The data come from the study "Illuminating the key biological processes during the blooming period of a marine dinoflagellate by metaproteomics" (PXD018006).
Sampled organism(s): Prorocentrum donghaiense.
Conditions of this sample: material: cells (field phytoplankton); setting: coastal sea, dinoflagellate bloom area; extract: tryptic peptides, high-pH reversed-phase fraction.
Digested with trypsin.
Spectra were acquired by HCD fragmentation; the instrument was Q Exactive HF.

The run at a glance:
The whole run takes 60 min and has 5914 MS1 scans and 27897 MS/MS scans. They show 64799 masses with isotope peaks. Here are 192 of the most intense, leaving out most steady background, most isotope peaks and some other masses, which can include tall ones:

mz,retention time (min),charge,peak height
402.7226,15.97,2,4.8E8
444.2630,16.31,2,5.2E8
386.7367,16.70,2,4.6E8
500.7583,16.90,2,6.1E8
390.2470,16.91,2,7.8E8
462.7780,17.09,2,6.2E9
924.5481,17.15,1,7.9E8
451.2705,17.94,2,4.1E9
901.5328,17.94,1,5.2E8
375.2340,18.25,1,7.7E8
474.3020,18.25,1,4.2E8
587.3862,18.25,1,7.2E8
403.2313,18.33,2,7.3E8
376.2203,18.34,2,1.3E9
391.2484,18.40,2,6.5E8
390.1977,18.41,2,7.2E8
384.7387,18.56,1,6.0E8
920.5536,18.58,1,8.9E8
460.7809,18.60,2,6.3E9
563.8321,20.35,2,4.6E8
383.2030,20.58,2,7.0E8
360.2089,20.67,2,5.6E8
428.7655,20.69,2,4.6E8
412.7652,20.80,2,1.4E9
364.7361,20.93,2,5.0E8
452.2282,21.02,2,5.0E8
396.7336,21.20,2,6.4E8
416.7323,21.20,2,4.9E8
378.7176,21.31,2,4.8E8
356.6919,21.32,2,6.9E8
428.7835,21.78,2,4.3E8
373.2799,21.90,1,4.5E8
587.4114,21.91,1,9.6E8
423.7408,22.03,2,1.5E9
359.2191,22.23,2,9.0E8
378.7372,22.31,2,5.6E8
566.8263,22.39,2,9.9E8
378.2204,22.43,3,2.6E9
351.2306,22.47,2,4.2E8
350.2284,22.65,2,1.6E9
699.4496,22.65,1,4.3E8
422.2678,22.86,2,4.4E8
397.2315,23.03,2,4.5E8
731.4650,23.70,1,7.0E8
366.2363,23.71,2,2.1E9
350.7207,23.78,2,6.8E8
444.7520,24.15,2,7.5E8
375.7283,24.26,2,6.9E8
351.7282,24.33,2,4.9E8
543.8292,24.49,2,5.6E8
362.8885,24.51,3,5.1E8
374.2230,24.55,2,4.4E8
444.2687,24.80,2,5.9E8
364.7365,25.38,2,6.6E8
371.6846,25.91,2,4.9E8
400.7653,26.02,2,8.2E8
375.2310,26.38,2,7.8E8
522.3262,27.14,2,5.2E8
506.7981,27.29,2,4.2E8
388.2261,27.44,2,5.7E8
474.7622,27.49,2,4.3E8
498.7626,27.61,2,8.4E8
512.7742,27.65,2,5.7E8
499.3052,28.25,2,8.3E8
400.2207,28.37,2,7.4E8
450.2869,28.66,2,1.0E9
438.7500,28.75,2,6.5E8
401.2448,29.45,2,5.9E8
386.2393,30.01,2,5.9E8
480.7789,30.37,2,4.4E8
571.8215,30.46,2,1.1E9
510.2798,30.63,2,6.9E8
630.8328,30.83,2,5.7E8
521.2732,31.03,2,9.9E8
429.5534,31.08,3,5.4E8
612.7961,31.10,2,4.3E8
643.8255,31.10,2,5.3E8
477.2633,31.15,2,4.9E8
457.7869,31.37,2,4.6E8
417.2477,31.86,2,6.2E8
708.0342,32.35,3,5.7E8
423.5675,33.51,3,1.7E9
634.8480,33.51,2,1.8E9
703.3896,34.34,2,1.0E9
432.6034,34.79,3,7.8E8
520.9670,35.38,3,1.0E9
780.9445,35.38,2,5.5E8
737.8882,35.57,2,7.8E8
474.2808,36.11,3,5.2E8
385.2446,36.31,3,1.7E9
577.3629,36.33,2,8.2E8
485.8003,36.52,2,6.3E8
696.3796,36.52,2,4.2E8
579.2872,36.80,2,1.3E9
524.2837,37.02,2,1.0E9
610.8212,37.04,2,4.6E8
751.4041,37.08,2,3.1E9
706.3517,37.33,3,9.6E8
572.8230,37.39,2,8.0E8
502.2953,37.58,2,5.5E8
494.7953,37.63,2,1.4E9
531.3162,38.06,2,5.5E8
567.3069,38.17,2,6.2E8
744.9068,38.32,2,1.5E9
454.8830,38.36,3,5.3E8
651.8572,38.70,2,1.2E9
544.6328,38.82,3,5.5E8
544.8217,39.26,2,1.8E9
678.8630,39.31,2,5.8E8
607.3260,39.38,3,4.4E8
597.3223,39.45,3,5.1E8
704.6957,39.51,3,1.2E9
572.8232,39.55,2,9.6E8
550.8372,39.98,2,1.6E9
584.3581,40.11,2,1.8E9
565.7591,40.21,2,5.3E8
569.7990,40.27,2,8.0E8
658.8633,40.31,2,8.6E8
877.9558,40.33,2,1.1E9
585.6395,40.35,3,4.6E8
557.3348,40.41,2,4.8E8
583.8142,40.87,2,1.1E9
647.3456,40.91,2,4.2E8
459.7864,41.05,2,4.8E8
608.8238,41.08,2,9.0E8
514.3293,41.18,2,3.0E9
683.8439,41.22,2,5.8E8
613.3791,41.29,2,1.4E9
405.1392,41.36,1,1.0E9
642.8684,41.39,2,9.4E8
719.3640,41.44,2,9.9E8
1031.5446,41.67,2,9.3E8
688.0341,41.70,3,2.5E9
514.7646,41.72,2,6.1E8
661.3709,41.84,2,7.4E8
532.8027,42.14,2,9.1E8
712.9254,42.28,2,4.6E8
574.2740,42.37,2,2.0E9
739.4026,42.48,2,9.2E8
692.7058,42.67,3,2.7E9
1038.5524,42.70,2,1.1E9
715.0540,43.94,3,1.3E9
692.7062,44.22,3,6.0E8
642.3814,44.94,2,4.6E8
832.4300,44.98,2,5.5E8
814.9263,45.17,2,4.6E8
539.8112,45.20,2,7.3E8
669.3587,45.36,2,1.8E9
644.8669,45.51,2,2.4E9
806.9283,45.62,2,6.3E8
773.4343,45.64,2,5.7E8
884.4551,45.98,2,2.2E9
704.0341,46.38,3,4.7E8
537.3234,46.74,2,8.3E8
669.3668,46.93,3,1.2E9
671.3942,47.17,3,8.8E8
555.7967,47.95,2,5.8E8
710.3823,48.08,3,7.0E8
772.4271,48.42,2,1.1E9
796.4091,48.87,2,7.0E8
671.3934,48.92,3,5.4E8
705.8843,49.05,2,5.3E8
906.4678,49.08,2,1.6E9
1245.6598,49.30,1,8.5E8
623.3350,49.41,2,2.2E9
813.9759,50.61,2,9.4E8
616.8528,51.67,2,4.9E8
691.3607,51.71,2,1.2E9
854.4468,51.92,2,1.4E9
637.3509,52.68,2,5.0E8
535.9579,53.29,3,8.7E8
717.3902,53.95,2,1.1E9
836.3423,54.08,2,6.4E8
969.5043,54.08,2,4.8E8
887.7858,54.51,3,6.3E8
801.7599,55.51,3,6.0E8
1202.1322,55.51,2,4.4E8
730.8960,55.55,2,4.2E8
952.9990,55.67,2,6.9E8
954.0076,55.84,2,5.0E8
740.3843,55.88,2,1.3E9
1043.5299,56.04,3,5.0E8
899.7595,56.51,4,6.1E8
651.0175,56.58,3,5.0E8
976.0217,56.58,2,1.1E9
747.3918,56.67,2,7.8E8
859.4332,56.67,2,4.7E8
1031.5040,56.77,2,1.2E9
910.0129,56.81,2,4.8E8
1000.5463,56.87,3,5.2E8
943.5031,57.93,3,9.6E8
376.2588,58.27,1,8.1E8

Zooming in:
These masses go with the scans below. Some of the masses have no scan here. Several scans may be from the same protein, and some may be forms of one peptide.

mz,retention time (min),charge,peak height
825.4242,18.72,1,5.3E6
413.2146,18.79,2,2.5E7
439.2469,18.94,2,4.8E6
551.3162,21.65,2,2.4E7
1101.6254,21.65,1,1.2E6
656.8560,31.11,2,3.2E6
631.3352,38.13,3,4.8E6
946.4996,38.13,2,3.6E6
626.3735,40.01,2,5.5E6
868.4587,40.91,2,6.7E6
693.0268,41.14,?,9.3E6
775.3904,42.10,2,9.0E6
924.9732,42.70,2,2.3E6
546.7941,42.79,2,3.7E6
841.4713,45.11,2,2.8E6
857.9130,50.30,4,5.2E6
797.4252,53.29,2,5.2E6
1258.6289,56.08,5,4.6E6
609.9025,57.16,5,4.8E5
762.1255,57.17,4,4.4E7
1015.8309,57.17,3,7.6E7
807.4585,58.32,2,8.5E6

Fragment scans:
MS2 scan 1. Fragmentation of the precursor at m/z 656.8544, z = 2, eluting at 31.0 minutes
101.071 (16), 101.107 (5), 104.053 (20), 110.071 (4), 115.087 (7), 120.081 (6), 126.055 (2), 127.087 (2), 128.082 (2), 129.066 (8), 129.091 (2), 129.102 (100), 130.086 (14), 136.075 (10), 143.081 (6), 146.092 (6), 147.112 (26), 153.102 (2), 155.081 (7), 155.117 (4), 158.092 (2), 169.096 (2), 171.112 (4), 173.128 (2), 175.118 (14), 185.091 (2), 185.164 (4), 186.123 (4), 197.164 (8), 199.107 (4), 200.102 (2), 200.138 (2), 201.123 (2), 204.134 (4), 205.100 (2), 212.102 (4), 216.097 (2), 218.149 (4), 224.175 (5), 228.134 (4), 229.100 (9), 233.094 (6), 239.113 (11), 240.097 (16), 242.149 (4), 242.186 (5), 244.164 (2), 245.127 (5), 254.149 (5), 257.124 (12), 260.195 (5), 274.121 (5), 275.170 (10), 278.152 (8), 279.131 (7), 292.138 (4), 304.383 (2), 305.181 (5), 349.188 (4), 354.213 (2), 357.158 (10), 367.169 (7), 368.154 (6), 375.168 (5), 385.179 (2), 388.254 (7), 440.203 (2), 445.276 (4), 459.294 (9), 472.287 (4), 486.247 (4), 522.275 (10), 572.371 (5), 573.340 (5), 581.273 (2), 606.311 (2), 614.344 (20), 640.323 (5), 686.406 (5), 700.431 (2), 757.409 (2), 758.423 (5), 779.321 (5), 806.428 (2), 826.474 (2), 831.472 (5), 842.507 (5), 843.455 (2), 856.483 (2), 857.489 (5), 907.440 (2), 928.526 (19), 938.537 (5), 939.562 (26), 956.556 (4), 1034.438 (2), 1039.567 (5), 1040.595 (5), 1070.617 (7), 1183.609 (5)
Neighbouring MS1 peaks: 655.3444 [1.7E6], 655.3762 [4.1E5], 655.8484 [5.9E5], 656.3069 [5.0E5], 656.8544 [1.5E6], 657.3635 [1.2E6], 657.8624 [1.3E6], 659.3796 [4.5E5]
Matched peaks: 147.112 [y1 +K]; 218.149 [y2 +A]; 275.170 [y3 +G]; 388.254 [y4 +L]; 459.294 [y5 +A]; 572.371 [y6 +L]; 700.431 [y7 +Q]; 831.472 [y8 +M]; 928.526 [y9 +P]; 257.124 [b2 +QQ]; 385.179 [b3 +Q]; 129.102 [y1-H2O]; 130.086 [y1-NH3]; 200.138 [y2-H2O]; 201.123 [y2-NH3]; 1039.567 [y10-NH3]; 239.113 [b2-H2O]; 240.097 [b2-NH3]; 367.169 [b3-H2O]; 368.154 [b3-NH3]; 907.440 [b8-H2O]; 101.071 [a1]; 242.149 [internal-ALG]; 357.158 [internal-QPM]; 101.107 [Imm-K]; 104.053 [Imm-M]
Call: QQQPMQLALGAK
P(correct): 99%

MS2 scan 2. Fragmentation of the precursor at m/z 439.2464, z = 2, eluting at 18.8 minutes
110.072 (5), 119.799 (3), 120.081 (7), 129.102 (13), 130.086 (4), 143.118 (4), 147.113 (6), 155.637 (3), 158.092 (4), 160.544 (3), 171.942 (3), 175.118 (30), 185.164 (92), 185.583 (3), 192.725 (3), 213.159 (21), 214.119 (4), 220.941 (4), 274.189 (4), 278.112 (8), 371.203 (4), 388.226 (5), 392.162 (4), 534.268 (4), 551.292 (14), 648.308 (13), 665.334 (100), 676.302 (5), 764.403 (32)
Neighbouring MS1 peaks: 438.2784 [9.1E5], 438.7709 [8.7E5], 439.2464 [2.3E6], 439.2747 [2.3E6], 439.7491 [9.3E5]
Matched peaks: 175.118 [y1 +R]; 274.189 [y2 +V]; 388.226 [y3 +N]; 551.292 [y4 +Y]; 665.334 [y5 +N]; 764.403 [y6 +V]; 213.159 [b2 +IV]; 158.092 [y1-NH3]; 371.203 [y3-NH3]; 534.268 [y4-NH3]; 648.308 [y5-NH3]; 185.164 [a2]; 214.119 [internal-VN]; 278.112 [internal-NY]
Call: IVNYNVR
P(correct): 98%

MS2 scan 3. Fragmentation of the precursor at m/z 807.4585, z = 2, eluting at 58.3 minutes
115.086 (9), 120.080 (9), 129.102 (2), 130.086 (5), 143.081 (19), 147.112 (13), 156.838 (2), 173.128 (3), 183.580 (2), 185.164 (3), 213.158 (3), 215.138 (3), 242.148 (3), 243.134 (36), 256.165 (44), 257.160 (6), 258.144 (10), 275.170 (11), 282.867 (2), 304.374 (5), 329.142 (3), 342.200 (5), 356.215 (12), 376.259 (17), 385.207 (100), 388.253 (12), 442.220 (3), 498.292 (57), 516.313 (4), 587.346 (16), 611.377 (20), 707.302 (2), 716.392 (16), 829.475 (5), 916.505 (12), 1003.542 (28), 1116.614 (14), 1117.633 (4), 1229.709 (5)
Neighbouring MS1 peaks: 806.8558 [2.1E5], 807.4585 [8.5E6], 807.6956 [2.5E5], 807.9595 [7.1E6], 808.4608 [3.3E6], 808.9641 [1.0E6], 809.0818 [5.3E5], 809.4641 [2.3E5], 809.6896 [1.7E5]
Matched peaks: 147.112 [y1 +K]; 275.170 [y2 +Q]; 388.253 [y3 +I]; 516.313 [y4 +Q]; 587.346 [y5 +A]; 716.392 [y6 +E]; 829.475 [y7 +L]; 916.505 [y8 +S]; 1003.542 [y9 +S]; 1116.614 [y10 +L]; 1229.709 [y11 +L]; 143.081 [b1 +(+43.01)-V]; 256.165 [b2 +I]; 385.207 [b3 +E]; 498.292 [b4 +L]; 611.377 [b5 +L]; 129.102 [y1-H2O]; 130.086 [y1-NH3]; 257.160 [y2-H2O]; 258.144 [y2-NH3]; 115.086 [a1]; 215.138 [internal-IE-CO]; 242.148 [internal-QI]; 243.134 [internal-IE]; 329.142 [internal-EAQ]; 356.215 [internal-IEL]
Call: (+43.01)-VIELLSSLEAQIQK
P(correct): 90%

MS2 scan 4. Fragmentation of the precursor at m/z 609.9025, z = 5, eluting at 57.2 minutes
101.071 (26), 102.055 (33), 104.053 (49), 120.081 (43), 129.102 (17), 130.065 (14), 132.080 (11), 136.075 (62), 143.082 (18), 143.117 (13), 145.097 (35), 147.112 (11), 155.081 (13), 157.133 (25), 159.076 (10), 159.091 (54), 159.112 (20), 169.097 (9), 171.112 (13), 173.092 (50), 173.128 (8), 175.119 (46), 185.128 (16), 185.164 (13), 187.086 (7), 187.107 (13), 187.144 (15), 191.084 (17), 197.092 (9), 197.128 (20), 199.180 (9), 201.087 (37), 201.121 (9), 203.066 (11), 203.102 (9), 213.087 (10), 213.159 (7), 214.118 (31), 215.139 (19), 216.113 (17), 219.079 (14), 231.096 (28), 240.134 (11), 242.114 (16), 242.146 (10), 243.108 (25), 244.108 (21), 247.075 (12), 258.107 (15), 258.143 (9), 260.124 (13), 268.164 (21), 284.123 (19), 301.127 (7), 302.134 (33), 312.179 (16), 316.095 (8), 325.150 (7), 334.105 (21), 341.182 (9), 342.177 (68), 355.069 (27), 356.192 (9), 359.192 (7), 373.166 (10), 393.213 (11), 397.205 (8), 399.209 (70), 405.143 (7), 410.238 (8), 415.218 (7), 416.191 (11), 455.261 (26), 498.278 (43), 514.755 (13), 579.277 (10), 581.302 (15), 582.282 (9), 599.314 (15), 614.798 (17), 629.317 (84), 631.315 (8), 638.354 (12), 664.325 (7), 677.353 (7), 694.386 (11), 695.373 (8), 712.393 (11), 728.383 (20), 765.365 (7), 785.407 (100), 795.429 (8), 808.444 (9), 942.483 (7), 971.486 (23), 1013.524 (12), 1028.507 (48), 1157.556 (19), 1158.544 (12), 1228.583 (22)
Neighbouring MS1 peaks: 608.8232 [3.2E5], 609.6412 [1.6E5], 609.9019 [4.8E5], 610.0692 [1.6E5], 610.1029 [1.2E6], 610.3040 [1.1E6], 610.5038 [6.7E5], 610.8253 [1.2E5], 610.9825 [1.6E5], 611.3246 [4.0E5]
Matched peaks: 175.119 [y1 +R]; 312.179 [y2 +H]; 399.209 [y3 +S]; 498.278 [y4 +V]; 629.317 [y5 +M]; 728.383 [y6 +V]; 785.407 [y7 +G]; 971.486 [y8 +W]; 1028.507 [y9 +G]; 514.755 [y9 2+]; 1157.556 [y10 +E]; 579.277 [y10 2+]; 1228.583 [y11 +A]; 614.798 [y11 2+]; 664.325 [y12 2+ +V]; 765.365 [y14 2+ +DS]; 214.118 [b2 +VN]; 342.177 [b3 +Q]; 455.261 [b4 +I]; 599.314 [b6 +GS]; 712.393 [b7 +I]; 942.483 [b9 +TE]; 1013.524 [b10 +A]; 1158.544 [y22-H2O 2+]; 197.092 [b2-NH3]; 325.150 [b3-NH3]; 581.302 [b6-H2O]; 582.282 [b6-NH3]; 694.386 [b7-H2O]; 695.373 [b7-NH3]; 795.429 [b8-H2O]; 143.117 [internal-IG-CO]; 145.097 [internal-TA-CO]; 155.081 [internal-TA-H2O]; 157.133 [internal-AI-CO]; 159.076 [internal-AS]; 159.112 [internal-SV-CO]; 169.097 [internal-SV-H2O]; 171.112 [internal-IG]; 173.092 [internal-TA]; 173.128 [internal-SI-CO]; 185.128 [internal-AI]; 187.107 [internal-SV]; 187.144 [internal-IT-CO]; 191.084 [internal-SM-CO]; 197.128 [internal-IT-H2O]; 201.087 [internal-EA]; 201.121 [internal-SI]; 203.066 [internal-DS]; 203.102 [internal-TE-CO]; 213.087 [internal-TE-H2O]; 215.139 [internal-IT]; 216.113 [internal-GW-CO]; 219.079 [internal-SM]; 231.096 [internal-TE]; 240.134 [internal-IGS-H2O]; 242.114 [internal-TAS-H2O]; 243.108 [internal-NQ]; 244.108 [internal-GW]; 247.075 [internal-MD]; 258.107 [internal-AEG]; 258.143 [internal-IGS]; 260.124 [internal-TAS]; 284.123 [internal-TEA-H2O]; 301.127 [internal-GWG]; 302.134 [internal-TEA]; 316.095 [internal-SMD-H2O]; 334.105 [internal-SMD]; 356.192 [internal-NQI]; 359.192 [internal-GSIT]; 405.143 [internal-ASMD]; 415.218 [internal-ITEA]; 101.071 [Imm-Q]; 102.055 [Imm-E]; 104.053 [Imm-M]; 159.091 [Imm-W]
Call: VNQIGSITEAITASMDSVAEGWGVMVSHR
P(correct): 99%

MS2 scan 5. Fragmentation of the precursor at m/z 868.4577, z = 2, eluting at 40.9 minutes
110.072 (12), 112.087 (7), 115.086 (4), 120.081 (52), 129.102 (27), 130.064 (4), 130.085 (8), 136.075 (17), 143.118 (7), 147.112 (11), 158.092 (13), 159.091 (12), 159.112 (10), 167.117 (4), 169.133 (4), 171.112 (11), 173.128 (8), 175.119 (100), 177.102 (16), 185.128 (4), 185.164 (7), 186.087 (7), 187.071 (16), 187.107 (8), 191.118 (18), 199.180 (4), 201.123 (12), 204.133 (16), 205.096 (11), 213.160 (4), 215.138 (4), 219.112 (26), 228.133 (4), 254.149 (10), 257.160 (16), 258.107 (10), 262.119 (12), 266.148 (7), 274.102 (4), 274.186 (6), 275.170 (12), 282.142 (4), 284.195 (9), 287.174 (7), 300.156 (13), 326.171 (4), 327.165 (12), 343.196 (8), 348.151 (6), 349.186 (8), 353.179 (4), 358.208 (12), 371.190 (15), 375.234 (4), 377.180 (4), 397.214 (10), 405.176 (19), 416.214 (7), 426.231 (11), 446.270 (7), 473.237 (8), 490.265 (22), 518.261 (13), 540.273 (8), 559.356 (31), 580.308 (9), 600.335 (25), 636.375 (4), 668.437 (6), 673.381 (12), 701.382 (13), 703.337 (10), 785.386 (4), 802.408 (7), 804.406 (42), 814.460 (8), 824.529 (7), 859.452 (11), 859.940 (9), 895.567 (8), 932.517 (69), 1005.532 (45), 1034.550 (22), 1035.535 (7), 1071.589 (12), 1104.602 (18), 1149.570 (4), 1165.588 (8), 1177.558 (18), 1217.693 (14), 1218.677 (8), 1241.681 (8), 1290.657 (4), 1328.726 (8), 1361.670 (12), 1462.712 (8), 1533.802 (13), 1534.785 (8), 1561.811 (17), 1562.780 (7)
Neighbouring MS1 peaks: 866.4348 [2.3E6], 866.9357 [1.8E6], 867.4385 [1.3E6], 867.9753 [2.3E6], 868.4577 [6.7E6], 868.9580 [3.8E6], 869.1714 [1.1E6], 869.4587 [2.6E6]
Matched peaks: 175.119 [y1 +R]; 274.186 [y2 +V]; 375.234 [y3 +T]; 446.270 [y4 +A]; 559.356 [y5 +L]; 932.517 [y8 +PFE]; 673.381 [y12 2+]; 205.096 [b2 +GF]; 262.119 [b3 +G]; 804.406 [b8]; 1177.558 [b11 +PFE]; 1290.657 [b12 +L]; 1361.670 [b13 +A]; 1462.712 [b14 +T]; 1561.811 [b15 +V]; 158.092 [y1-NH3]; 257.160 [y2-NH3]; 358.208 [y3-NH3]; 1071.589 [y9-NH3]; 1241.681 [y11-NH3]; 1328.726 [y12-NH3]; 177.102 [a2]; 1149.570 [a11]; 1533.802 [a15]; 859.452 [p-H2O 2+]; 859.940 [p-NH3 2+]; 143.118 [internal-GL-CO]; 171.112 [internal-GL]; 173.128 [internal-TV-CO]; 185.128 [internal-LA]; 187.071 [internal-GE]; 201.123 [internal-TV]; 274.102 [internal-GES]; 112.087 [Imm-R-NH3]; 120.081 [Imm-F]
Call: GFGESGLRPFELATVR
P(correct): 99%

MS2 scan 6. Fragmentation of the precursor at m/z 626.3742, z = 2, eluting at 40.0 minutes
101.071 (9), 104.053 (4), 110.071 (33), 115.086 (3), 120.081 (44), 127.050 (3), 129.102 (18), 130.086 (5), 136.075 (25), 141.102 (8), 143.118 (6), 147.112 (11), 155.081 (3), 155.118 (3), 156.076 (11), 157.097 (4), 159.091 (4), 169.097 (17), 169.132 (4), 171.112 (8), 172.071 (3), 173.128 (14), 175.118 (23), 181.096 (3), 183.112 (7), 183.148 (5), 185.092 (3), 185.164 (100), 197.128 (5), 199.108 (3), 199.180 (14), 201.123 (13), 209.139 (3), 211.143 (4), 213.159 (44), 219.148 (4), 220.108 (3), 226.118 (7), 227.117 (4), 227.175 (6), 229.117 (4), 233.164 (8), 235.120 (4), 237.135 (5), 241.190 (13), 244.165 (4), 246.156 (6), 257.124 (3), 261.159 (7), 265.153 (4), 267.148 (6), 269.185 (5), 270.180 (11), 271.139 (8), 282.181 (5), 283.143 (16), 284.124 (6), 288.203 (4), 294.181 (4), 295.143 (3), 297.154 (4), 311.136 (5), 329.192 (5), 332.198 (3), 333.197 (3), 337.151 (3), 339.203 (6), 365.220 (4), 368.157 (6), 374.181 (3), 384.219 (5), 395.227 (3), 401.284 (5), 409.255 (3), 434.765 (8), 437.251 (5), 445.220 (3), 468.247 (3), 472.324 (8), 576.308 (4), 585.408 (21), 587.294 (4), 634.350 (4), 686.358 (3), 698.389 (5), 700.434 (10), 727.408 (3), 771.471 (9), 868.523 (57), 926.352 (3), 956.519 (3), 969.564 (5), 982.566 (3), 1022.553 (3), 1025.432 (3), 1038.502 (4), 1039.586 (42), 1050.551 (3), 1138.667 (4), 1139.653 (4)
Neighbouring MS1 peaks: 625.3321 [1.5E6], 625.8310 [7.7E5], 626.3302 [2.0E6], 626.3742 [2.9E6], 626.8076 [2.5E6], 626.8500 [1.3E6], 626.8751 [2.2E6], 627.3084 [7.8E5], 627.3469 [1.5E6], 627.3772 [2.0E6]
Matched peaks: 175.118 [y1 +R]; 288.203 [y2 +I]; 401.284 [y3 +L]; 472.324 [y4 +A]; 585.408 [y5 +L]; 700.434 [y6 +D]; 771.471 [y7 +A]; 868.523 [y8 +P]; 434.765 [y8 2+]; 982.566 [y9 +N]; 1039.586 [y10 +G]; 213.159 [b2 +IV]; 270.180 [b3 +G]; 384.219 [b4 +N]; 1022.553 [y10-NH3]; 185.164 [a2]; 271.139 [internal-VGN]; 284.124 [internal-PAD]; 468.247 [internal-PADLA]
Call: IVGNPADLALIR
P(correct): 99%

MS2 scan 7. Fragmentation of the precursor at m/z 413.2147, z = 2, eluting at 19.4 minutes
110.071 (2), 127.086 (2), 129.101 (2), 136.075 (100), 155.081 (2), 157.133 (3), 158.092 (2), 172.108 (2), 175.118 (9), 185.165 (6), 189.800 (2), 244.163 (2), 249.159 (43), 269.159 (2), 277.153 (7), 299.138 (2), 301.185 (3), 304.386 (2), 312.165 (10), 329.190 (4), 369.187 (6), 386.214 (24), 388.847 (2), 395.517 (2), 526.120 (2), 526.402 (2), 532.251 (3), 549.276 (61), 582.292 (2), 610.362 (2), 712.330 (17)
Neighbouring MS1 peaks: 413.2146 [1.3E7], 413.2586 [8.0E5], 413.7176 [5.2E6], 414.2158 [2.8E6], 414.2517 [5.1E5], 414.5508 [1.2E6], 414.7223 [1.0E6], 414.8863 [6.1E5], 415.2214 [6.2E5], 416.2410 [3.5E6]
Matched peaks: 175.118 [y1 +R]; 329.190 [y3 +PG]; 386.214 [y4 +G]; 549.276 [y5 +Y]; 712.330 [y6 +Y]; 277.153 [b2 +IY]; 158.092 [y1-NH3]; 312.165 [y3-NH3]; 369.187 [y4-NH3]; 532.251 [y5-NH3]; 249.159 [a2]; 127.086 [internal-GP-CO]; 155.081 [internal-GP]; 136.075 [Imm-Y]
Call: IYYGPGR
P(correct): 90%

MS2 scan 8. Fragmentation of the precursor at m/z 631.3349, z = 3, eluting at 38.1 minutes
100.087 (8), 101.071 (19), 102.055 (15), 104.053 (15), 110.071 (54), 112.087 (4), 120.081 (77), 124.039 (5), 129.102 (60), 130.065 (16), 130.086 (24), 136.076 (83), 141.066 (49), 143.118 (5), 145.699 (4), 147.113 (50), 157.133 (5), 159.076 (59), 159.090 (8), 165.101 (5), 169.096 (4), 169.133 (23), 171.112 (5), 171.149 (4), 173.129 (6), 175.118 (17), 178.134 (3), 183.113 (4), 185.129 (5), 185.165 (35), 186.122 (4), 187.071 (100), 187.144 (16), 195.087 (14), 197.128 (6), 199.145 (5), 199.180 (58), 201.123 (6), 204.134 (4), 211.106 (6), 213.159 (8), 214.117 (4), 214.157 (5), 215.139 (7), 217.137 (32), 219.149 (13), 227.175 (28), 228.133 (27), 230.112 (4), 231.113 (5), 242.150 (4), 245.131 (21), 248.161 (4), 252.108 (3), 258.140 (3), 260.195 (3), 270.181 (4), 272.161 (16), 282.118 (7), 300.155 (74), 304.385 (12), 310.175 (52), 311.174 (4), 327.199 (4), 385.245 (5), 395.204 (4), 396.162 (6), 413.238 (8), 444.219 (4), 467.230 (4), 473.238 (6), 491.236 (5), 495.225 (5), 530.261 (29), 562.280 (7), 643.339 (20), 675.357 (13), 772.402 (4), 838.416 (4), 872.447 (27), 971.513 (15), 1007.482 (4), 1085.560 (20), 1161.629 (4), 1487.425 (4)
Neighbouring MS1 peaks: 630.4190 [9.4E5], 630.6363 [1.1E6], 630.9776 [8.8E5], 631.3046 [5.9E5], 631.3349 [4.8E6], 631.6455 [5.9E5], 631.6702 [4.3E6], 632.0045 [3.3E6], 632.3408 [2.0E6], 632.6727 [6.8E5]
Matched peaks: 147.113 [y1 +K]; 310.175 [y2 +Y]; 473.238 [y3 +Y]; 530.261 [y4 +G]; 643.339 [y5 +L]; 872.447 [y7 +TQ]; 971.513 [y8 +V]; 1085.560 [y9 +N]; 187.071 [b2 +GE]; 300.155 [b3 +L]; 413.238 [b4 +L]; 129.102 [y1-H2O]; 130.086 [y1-NH3]; 159.076 [a2]; 272.161 [a3]; 385.245 [a4]; 143.118 [internal-LG-CO]; 171.112 [internal-LG]; 173.129 [internal-LS-CO]; 183.113 [internal-LS-H2O]; 186.122 [internal-NV-CO]; 195.087 [internal-GH]; 199.180 [internal-LL-CO]; 201.123 [internal-LS]; 214.117 [internal-NV]; 227.175 [internal-LL]; 230.112 [internal-TQ]; 242.150 [internal-QL]; 252.108 [internal-HN]; 282.118 [internal-SGH]; 395.204 [internal-LSGH]; 396.162 [internal-SGHN]; 101.071 [Imm-Q]; 102.055 [Imm-E]; 110.071 [Imm-H]; 136.076 [Imm-Y]
Call: GELLLSGHNVTQLGYYK
P(correct): 99%

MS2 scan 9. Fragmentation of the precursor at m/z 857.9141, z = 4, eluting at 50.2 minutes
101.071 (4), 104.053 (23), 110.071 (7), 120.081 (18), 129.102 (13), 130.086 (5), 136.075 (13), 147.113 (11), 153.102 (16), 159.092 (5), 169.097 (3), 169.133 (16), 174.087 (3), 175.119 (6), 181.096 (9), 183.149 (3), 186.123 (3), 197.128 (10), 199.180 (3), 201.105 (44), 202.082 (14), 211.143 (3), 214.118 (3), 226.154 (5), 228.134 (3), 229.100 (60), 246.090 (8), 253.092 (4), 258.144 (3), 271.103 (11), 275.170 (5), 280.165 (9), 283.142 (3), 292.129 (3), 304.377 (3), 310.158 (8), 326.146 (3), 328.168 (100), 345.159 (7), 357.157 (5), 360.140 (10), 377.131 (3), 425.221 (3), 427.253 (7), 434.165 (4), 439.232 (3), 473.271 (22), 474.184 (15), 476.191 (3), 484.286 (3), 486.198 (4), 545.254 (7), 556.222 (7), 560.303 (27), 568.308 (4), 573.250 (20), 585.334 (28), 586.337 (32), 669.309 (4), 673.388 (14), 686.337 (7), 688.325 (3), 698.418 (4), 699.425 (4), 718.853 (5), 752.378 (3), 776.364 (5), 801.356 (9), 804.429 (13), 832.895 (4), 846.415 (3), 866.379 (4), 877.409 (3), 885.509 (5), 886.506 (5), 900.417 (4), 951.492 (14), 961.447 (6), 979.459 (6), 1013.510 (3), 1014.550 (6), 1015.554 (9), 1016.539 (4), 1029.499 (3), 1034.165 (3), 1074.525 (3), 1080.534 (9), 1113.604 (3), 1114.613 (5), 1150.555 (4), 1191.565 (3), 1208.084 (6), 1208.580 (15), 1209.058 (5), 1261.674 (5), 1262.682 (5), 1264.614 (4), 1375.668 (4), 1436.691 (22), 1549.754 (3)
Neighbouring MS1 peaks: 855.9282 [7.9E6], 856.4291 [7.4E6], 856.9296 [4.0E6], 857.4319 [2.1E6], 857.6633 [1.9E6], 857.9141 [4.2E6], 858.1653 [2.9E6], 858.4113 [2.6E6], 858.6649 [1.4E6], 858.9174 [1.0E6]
Matched peaks: 147.113 [y1 +K]; 275.170 [y3 +GA]; 473.271 [y5 +PT]; 804.429 [y8 +M(+15.99)IA]; 951.492 [y9 +F]; 1080.534 [y10 +E]; 1208.580 [y11 +Q]; 1436.691 [y13 +PM]; 718.853 [y13 2+]; 1549.754 [y14 +L]; 686.337 [y19 3+]; 1150.555 [y22 2+ +GGE]; 1208.084 [y23 2+ +N(+0.98)]; 1264.614 [y24 2+ +I]; 1034.165 [y29 3+]; 229.100 [b2 +MP]; 328.168 [b3 +V]; 425.221 [b4 +P]; 801.356 [b7 +MMN]; 900.417 [b8 +V]; 1013.510 [b9 +I]; 129.102 [y1-H2O]; 130.086 [y1-NH3]; 258.144 [y3-NH3]; 228.134 [y5-H2O 2+]; 1016.539 [y10-CH4SO]; 1191.565 [y11-NH3]; 310.158 [b3-H2O]; 201.105 [a2]; 169.097 [internal-AP]; 169.133 [internal-PV-CO]; 183.149 [internal-LP-CO]; 186.123 [internal-NV-CO]; 197.128 [internal-PV]; 211.143 [internal-LP]; 214.118 [internal-NV]; 246.090 [internal-MN]; 345.159 [internal-MNV]; 357.157 [internal-PMQ]; 360.140 [internal-PMM]; 377.131 [internal-MMN]; 474.184 [internal-PMMN]; 486.198 [internal-PMQE]; 573.250 [internal-PMMNV]; 101.071 [Imm-Q]; 104.053 [Imm-M]; 110.071 [Imm-H]; 120.081 [Imm-F]
Call: MPVPMMNVIN(+0.98)GGEHAGNKLPMQEFM(+15.99)IAPTGAK selected as M+1
P(correct): 85%
Lower-ranked matches: MPVPMMNVINGGEHAGN(+0.98)KLPMQEFM(+15.99)IAPTGAK selected as M+1 5%

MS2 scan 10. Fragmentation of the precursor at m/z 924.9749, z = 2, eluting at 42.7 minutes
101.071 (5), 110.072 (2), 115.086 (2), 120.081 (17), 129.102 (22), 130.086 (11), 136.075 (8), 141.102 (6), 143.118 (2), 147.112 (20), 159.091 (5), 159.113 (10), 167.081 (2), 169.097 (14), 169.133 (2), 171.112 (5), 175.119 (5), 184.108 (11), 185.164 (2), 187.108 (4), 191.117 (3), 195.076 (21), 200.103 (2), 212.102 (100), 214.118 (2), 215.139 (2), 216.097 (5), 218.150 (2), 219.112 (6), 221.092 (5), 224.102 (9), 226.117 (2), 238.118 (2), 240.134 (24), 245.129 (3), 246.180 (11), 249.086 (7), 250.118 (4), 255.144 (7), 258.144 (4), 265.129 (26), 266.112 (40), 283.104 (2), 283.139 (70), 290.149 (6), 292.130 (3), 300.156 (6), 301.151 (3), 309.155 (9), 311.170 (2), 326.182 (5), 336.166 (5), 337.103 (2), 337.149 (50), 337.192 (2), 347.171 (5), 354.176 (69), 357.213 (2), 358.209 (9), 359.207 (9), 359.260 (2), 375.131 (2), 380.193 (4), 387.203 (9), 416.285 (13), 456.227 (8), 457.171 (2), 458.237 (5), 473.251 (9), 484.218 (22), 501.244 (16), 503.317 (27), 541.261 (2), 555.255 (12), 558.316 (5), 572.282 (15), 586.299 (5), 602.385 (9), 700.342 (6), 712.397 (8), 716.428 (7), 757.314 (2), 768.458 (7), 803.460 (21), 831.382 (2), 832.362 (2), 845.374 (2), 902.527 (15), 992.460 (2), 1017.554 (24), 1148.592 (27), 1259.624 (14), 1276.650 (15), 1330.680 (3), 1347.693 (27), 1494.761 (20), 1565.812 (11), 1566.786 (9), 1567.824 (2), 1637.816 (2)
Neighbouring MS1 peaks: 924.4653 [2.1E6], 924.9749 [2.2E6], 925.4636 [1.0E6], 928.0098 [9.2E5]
Matched peaks: 147.112 [y1 +K]; 246.180 [y2 +V]; 359.260 [y3 +L]; 416.285 [y4 +G]; 503.317 [y5 +S]; 602.385 [y6 +V]; 716.428 [y7 +N]; 803.460 [y8 +S]; 902.527 [y9 +V]; 1017.554 [y10 +D]; 1148.592 [y11 +M]; 1276.650 [y12 +Q]; 1347.693 [y13 +A]; 1494.761 [y14 +F]; 212.102 [b2 +NP]; 283.139 [b3 +A]; 354.176 [b4 +A]; 501.244 [b5 +F]; 572.282 [b6 +A]; 700.342 [b7 +Q]; 831.382 [b8 +M]; 129.102 [y1-H2O]; 130.086 [y1-NH3]; 1259.624 [y12-NH3]; 195.076 [b2-NH3]; 265.129 [b3-H2O]; 266.112 [b3-NH3]; 336.166 [b4-H2O]; 337.149 [b4-NH3]; 484.218 [b5-NH3]; 555.255 [b6-NH3]; 184.108 [a2]; 255.144 [a3]; 326.182 [a4]; 473.251 [a5]; 141.102 [internal-PA-CO]; 143.118 [internal-GL-CO]; 159.113 [internal-VS-CO]; 169.097 [internal-PA]; 171.112 [internal-GL]; 187.108 [internal-VS]; 191.117 [internal-AF-CO]; 200.103 [internal-AQ]; 214.118 [internal-NV]; 219.112 [internal-AF]; 240.134 [internal-PAA]; 258.144 [internal-SGL]; 290.149 [internal-AAF]; 301.151 [internal-VSN]; 347.171 [internal-FAQ]; 357.213 [internal-VSGL]; 375.131 [internal-QMD]; 387.203 [internal-PAAF]; 458.237 [internal-PAAFA]; 586.299 [internal-PAAFAQ]; 101.071 [Imm-Q]; 120.081 [Imm-F]
Call: NPAAFAQMDVSNVSGLVK selected as M+1
P(correct): 99%

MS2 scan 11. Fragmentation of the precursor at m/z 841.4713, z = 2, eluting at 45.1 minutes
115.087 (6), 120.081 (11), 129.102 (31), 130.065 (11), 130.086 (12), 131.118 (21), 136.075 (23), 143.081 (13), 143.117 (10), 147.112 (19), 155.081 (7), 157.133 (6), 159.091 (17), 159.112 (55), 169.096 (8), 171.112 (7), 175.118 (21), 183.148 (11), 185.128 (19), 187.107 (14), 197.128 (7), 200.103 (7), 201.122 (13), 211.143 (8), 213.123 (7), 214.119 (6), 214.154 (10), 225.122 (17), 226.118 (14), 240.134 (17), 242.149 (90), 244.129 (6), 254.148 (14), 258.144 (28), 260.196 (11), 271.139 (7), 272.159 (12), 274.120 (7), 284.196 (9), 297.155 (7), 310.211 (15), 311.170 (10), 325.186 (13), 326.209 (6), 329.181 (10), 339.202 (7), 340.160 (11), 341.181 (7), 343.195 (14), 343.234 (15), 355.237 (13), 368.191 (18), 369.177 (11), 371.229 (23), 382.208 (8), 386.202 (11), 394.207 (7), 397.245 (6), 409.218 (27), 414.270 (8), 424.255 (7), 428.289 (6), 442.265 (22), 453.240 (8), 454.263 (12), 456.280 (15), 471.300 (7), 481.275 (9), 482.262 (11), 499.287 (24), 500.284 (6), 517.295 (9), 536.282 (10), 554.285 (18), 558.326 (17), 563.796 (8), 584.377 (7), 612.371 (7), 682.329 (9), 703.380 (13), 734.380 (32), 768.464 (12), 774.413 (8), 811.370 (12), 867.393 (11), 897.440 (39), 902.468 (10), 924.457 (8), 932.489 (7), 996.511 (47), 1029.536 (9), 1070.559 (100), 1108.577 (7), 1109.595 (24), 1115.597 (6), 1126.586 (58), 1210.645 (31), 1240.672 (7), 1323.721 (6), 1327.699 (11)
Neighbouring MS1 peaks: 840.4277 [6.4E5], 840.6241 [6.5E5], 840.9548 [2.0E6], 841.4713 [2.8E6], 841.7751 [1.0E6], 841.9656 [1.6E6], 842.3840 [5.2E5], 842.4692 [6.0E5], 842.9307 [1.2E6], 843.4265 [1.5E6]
Matched peaks: 147.112 [y1 +K]; 260.196 [y2 +L]; 517.295 [y4 +QE]; 703.380 [y5 +W]; 774.413 [y6 +A]; 902.468 [y8 +GA]; 1070.559 [y10 +PA]; 1240.672 [y12 +GI]; 1327.699 [y13 +S]; 242.149 [b2 +LQ]; 355.237 [b3 +I]; 442.265 [b4 +S]; 499.287 [b5 +G]; 612.371 [b6 +I]; 129.102 [y1-H2O]; 130.086 [y1-NH3]; 371.229 [y3-H2O]; 225.122 [b2-NH3]; 424.255 [b4-H2O]; 481.275 [b5-H2O]; 482.262 [b5-NH3]; 214.154 [a2]; 414.270 [a4]; 584.377 [a6]; 200.103 [internal-AGA]; 226.118 [internal-PAG]; 240.134 [internal-ISG-H2O]; 258.144 [internal-ISG]; 271.139 [internal-AGAA]; 297.155 [internal-PAGA]; 311.170 [internal-QIS-H2O]; 329.181 [internal-QIS]; 339.202 [internal-GIPA]; 368.191 [internal-PAGAA]; 386.202 [internal-QISG]; 159.091 [Imm-W]
Call: LQISGIPAGAAWQELK
P(correct): 90%

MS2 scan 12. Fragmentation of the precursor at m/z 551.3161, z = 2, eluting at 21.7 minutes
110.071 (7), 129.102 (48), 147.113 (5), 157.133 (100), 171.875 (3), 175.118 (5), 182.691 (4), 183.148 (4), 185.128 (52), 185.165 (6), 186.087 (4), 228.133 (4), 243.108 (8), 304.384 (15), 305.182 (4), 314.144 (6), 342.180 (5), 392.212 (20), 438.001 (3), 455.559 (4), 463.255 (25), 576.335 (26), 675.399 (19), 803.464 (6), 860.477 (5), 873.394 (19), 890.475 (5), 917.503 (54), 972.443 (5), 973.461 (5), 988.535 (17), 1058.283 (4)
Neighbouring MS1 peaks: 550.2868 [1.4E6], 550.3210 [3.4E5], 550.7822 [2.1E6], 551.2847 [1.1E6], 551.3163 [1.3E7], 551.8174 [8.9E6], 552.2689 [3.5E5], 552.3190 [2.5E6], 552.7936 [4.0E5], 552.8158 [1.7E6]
Matched peaks: 147.113 [y1 +K]; 305.182 [y3 +TG]; 392.212 [y4 +S]; 463.255 [y5 +A]; 576.335 [y6 +L]; 675.399 [y7 +V]; 803.464 [y9 +GA]; 860.477 [y10 +G]; 917.503 [y11 +G]; 988.535 [y12 +A]; 185.128 [b2 +LA]; 129.102 [y1-H2O]; 157.133 [a2]; 186.087 [internal-AGG]; 228.133 [internal-GAV]; 243.108 [internal-AGGG]
Call: LAGGGAVLASTGK
P(correct): 99%

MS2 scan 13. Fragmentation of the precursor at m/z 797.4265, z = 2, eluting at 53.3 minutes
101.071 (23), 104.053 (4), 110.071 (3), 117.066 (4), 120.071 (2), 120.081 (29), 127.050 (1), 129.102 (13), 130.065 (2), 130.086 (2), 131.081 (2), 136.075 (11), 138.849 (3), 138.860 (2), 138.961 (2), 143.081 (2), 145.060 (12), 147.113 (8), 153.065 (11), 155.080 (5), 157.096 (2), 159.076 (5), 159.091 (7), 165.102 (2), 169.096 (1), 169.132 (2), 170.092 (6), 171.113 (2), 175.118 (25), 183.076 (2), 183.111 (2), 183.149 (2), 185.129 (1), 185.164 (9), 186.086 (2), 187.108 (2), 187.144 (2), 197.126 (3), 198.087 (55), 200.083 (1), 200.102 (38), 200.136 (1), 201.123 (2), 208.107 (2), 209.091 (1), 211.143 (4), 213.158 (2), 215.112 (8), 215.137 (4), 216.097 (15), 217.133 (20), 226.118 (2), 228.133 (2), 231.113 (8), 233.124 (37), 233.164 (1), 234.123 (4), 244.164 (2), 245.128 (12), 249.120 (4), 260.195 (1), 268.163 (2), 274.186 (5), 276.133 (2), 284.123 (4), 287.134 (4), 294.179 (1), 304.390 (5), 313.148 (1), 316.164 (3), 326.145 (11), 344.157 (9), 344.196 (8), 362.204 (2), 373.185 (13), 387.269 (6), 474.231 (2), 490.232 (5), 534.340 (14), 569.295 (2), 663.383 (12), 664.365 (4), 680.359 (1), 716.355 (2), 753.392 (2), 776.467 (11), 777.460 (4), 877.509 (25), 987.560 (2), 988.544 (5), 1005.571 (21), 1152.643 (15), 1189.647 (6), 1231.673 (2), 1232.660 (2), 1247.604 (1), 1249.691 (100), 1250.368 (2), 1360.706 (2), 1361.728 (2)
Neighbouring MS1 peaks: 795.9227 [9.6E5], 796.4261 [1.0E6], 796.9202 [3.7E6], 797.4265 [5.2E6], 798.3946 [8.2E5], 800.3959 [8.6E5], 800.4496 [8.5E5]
Matched peaks: 175.118 [y1 +R]; 274.186 [y2 +V]; 387.269 [y3 +L]; 534.340 [y4 +F]; 663.383 [y5 +E]; 776.467 [y6 +L]; 877.509 [y7 +T]; 1005.571 [y8 +Q]; 1152.643 [y9 +F]; 1249.691 [y10 +P]; 145.060 [b2 +GS]; 216.097 [b3 +A]; 344.157 [b4 +Q]; 987.560 [y8-H2O]; 988.544 [y8-NH3]; 1231.673 [y10-H2O]; 1232.660 [y10-NH3]; 1360.706 [y11-NH3]; 127.050 [b2-H2O]; 198.087 [b3-H2O]; 326.145 [b4-H2O]; 117.066 [a2]; 131.081 [internal-SA-CO]; 159.076 [internal-SA]; 185.164 [internal-LV-CO]; 187.144 [internal-TL-CO]; 197.126 [internal-TL-H2O]; 200.102 [internal-AQ]; 213.158 [internal-LV]; 215.137 [internal-TL]; 217.133 [internal-PF-CO]; 226.118 [internal-QP]; 245.128 [internal-PF]; 276.133 [internal-FQ]; 287.134 [internal-SAQ]; 373.185 [internal-QPF]; 474.231 [internal-PFQT]; 716.355 [internal-PFQTLE]; 101.071 [Imm-Q]; 120.081 [Imm-F]
Call: GSAQPFQTLEFLVR selected as M+1
P(correct): 99%

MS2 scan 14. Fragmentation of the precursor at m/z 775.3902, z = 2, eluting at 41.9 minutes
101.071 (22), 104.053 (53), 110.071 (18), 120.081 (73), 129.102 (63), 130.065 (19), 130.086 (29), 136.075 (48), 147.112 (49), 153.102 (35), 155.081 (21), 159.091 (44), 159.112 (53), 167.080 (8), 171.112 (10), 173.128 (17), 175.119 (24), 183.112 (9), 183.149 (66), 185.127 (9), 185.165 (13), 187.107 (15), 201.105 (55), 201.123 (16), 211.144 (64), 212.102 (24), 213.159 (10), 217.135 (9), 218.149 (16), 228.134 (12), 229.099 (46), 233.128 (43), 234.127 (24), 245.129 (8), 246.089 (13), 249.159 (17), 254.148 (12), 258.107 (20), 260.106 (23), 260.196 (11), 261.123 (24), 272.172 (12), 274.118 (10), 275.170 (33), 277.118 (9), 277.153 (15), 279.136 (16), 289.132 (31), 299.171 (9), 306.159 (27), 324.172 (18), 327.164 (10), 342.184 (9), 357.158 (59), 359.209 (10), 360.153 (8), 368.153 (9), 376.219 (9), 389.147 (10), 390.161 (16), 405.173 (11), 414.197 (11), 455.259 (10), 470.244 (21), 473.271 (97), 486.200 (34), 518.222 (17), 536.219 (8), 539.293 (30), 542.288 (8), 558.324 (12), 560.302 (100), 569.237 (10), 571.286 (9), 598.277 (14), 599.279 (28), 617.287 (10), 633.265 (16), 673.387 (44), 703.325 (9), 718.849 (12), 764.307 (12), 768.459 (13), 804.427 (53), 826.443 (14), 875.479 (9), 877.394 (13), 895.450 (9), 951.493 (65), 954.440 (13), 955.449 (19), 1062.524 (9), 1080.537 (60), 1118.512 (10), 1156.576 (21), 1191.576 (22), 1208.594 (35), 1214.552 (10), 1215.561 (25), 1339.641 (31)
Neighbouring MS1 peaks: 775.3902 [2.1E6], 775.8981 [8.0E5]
Matched peaks: 147.112 [y1 +K]; 218.149 [y2 +A]; 275.170 [y3 +G]; 376.219 [y4 +T]; 473.271 [y5 +P]; 804.427 [y8 +M(+15.99)IA]; 951.493 [y9 +F]; 1080.537 [y10 +E]; 1208.594 [y11 +Q]; 1339.641 [y12 +M]; 718.849 [y13 2+ +P]; 211.144 [b2 +LP]; 342.184 [b3 +M]; 470.244 [b4 +Q]; 599.279 [b5 +E]; 129.102 [y1-H2O]; 130.086 [y1-NH3]; 201.123 [y2-NH3]; 455.259 [y5-H2O]; 1062.524 [y10-H2O]; 1191.576 [y11-NH3]; 324.172 [b3-H2O]; 183.149 [a2]; 571.286 [a5]; 327.164 [internal-APTG]; 357.158 [internal-PMQ]; 389.147 [internal-MQE]; 405.173 [internal-QEF]; 486.200 [internal-PMQE]; 536.219 [internal-MQEF]; 633.265 [internal-PMQEF]; 101.071 [Imm-Q]; 104.053 [Imm-M]; 120.081 [Imm-F]
Call: LPMQEFM(+15.99)IAPTGAK
P(correct): 90%
Lower-ranked matches: LPMQEFMIAP(+15.99)TGAK 5%

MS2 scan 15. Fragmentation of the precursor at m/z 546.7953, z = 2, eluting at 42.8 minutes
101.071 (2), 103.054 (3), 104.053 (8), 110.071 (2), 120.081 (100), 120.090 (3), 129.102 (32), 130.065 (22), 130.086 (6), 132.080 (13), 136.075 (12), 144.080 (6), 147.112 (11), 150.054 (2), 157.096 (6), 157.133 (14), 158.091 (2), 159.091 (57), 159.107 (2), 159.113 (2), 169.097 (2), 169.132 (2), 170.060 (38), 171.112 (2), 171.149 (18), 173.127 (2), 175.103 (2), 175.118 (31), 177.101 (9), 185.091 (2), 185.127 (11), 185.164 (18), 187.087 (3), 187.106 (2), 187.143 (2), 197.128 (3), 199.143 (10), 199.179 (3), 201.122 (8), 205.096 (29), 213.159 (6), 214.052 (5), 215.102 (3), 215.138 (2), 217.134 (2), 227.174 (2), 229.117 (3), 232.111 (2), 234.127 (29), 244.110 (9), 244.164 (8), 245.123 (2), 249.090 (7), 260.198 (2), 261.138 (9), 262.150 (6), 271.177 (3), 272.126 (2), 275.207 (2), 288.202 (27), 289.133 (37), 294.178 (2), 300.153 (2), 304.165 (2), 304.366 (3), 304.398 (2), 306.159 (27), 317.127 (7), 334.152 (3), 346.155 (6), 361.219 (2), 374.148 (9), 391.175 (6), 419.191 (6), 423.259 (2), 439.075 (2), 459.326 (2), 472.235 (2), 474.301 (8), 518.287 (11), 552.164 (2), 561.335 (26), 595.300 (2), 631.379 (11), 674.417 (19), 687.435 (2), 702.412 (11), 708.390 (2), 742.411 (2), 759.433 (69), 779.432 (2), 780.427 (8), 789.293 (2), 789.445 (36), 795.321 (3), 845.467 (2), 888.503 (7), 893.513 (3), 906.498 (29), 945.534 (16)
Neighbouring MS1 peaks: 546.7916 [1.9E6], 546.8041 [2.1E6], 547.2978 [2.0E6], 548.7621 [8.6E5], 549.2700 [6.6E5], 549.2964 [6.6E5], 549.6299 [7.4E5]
Matched peaks: 175.118 [y1 +R]; 288.202 [y2 +I]; 518.287 [y4 +TE]; 631.379 [y5 +L]; 702.412 [y6 +A]; 759.433 [y7 +G]; 906.498 [y8 +F]; 334.152 [b2 +WF]; 391.175 [b3 +G]; 158.091 [y1-NH3]; 271.177 [y2-NH3]; 742.411 [y7-NH3]; 306.159 [a2]; 120.081 [Imm-F]; 159.091 [Imm-W]
Call: WFGALTEIR
P(correct): 99%

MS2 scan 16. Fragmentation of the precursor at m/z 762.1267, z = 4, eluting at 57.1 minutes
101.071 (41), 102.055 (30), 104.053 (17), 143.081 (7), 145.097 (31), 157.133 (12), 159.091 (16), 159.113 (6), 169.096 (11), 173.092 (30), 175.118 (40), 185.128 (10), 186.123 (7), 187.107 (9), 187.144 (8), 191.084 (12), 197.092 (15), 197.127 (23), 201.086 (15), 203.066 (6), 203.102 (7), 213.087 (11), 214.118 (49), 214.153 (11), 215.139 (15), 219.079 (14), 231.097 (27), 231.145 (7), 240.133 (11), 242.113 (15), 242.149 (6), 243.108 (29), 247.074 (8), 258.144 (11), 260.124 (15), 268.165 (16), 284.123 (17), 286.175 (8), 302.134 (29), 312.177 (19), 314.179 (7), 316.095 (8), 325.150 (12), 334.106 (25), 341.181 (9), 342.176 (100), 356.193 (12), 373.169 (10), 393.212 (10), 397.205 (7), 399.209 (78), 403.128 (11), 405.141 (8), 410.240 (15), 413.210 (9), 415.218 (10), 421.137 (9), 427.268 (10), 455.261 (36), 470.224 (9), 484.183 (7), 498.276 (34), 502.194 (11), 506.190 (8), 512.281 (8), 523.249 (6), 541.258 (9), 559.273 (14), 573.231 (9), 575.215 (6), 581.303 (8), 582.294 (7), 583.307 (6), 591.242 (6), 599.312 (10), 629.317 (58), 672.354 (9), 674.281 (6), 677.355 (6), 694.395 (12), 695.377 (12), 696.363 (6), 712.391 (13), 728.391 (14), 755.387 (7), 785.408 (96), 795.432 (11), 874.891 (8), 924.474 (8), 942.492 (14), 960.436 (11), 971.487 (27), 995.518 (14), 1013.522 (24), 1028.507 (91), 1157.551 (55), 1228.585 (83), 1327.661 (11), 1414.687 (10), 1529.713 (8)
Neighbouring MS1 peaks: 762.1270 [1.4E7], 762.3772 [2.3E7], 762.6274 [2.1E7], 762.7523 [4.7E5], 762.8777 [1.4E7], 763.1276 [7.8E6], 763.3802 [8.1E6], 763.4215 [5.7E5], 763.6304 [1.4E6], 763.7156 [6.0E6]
The same neutral mass as scan 4, at another charge and at about the same time. Shared peaks include scan 4's y4, y5, y6, y7, y8, y9, y10 and y11.
Matched peaks: 175.118 [y1 +R]; 312.177 [y2 +H]; 399.209 [y3 +S]; 498.276 [y4 +V]; 629.317 [y5 +M]; 728.391 [y6 +V]; 785.408 [y7 +G]; 971.487 [y8 +W]; 1028.507 [y9 +G]; 1157.551 [y10 +E]; 1228.585 [y11 +A]; 1327.661 [y12 +V]; 1414.687 [y13 +S]; 1529.713 [y14 +D]; 960.436 [y18 2+]; 214.118 [b2 +VN]; 342.176 [b3 +Q]; 455.261 [b4 +I]; 512.281 [b5 +G]; 599.312 [b6 +S]; 712.391 [b7 +I]; 942.492 [b9 +TE]; 1013.522 [b10 +A]; 197.092 [b2-NH3]; 325.150 [b3-NH3]; 581.303 [b6-H2O]; 695.377 [b7-NH3]; 795.432 [b8-H2O]; 924.474 [b9-H2O]; 995.518 [b10-H2O]; 186.123 [a2]; 314.179 [a3]; 427.268 [a4]; 145.097 [internal-TA-CO]; 157.133 [internal-AI-CO]; 159.113 [internal-SV-CO]; 169.096 [internal-SV-H2O]; 173.092 [internal-TA]; 185.128 [internal-AI]; 187.107 [internal-SV]; 187.144 [internal-IT-CO]; 191.084 [internal-SM-CO]; 197.127 [internal-IT-H2O]; 201.086 [internal-EA]; 203.066 [internal-DS]; 203.102 [internal-TE-CO]; 213.087 [internal-TE-H2O]; 214.153 [internal-QI-CO]; 215.139 [internal-IT]; 219.079 [internal-SM]; 231.097 [internal-TE]; 240.133 [internal-IGS-H2O]; 242.113 [internal-TAS-H2O]; 242.149 [internal-QI]; 243.108 [internal-NQ]; 247.074 [internal-MD]; 258.144 [internal-IGS]; 260.124 [internal-TAS]; 268.165 [internal-AIT-H2O]; 284.123 [internal-TEA-H2O]; 286.175 [internal-AIT]; 302.134 [internal-TEA]; 316.095 [internal-SMD-H2O]; 334.106 [internal-SMD]; 356.193 [internal-NQI]; 373.169 [internal-DSVA]; 405.141 [internal-ASMD]; 415.218 [internal-ITEA]; 421.137 [internal-SMDS]; 101.071 [Imm-Q]; 102.055 [Imm-E]; 104.053 [Imm-M]; 159.091 [Imm-W]
Call: VNQIGSITEAITASMDSVAEGWGVMVSHR
P(correct): 99%

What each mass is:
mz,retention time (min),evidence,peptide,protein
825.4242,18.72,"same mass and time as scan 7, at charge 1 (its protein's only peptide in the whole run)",IYYGPGR,Uncharacterized protein (A0ABN9VTZ3) (rests on one peptide)
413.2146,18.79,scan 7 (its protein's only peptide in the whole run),IYYGPGR,Uncharacterized protein (A0ABN9VTZ3) (rests on one peptide)
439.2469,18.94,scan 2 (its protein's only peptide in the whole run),IVNYNVR,FAD-binding FR-type domain-containing protein (A0ABN9V8X1) (rests on one peptide)
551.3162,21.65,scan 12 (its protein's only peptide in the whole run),LAGGGAVLASTGK,Ribosome biogenesis protein NOP53 (A0ABN9RZY7) (rests on one peptide)
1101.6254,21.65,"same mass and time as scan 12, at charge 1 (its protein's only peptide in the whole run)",LAGGGAVLASTGK,Ribosome biogenesis protein NOP53 (A0ABN9RZY7) (rests on one peptide)
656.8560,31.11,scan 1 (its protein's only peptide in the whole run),QQQPMQLALGAK,Uncharacterized protein (A0ABN9W6R6) (rests on one peptide)
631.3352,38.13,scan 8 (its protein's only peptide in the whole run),GELLLSGHNVTQLGYYK,RING-type domain-containing protein (A0ABN9S5B4) (rests on one peptide)
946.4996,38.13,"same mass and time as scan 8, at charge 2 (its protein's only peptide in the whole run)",GELLLSGHNVTQLGYYK,RING-type domain-containing protein (A0ABN9S5B4) (rests on one peptide)
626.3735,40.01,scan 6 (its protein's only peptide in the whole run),IVGNPADLALIR,Uncharacterized protein (A0ABN9XDG9) (rests on one peptide)
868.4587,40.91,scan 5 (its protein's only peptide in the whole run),GFGESGLRPFELATVR,Uncharacterized protein (A0ABN9VRW7) (rests on one peptide)
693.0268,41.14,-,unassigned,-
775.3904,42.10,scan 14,LPMQEFM(+15.99)IAPTGAK (site uncertain),phosphopyruvate hydratase (A0ABN9UTW9)
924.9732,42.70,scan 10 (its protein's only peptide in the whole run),NPAAFAQMDVSNVSGLVK selected as M+1,Uncharacterized protein (A0ABN9VN08) (rests on one peptide)
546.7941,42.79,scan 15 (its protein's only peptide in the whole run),WFGALTEIR,phosphatidylserine decarboxylase (A0ABN9SYD7) (rests on one peptide)
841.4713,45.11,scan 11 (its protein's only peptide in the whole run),LQISGIPAGAAWQELK,a variant or close relative of RRM domain-containing protein (A0ABN9Q5C2) (rests on one peptide)
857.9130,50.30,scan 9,MPVPMMNVIN(+0.98)GGEHAGNKLPMQEFM(+15.99)IAPTGAK selected as M+1,phosphopyruvate hydratase (A0ABN9UTW9)
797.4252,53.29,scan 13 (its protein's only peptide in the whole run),GSAQPFQTLEFLVR selected as M+1,Guanylate-binding protein N-terminal domain-containing protein (A0ABN9W9K2) (rests on one peptide)
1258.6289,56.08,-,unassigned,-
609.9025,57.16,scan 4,VNQIGSITEAITASMDSVAEGWGVMVSHR,a variant or close relative of phosphopyruvate hydratase (A0ABN9UTW9)
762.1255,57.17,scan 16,VNQIGSITEAITASMDSVAEGWGVMVSHR,a variant or close relative of phosphopyruvate hydratase (A0ABN9UTW9)
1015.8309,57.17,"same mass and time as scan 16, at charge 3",VNQIGSITEAITASMDSVAEGWGVMVSHR,a variant or close relative of phosphopyruvate hydratase (A0ABN9UTW9)
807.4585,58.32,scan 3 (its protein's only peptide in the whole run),(+43.01)-VIELLSSLEAQIQK,Uncharacterized protein (A0ABN9XT76) (rests on one peptide)

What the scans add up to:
- Scans 4, 9, 14 and 16: 3 peptides of phosphopyruvate hydratase (PCOR1329_LOCUS51639, A0ABN9UTW9, Prorocentrum cordatum) or of its close relatives.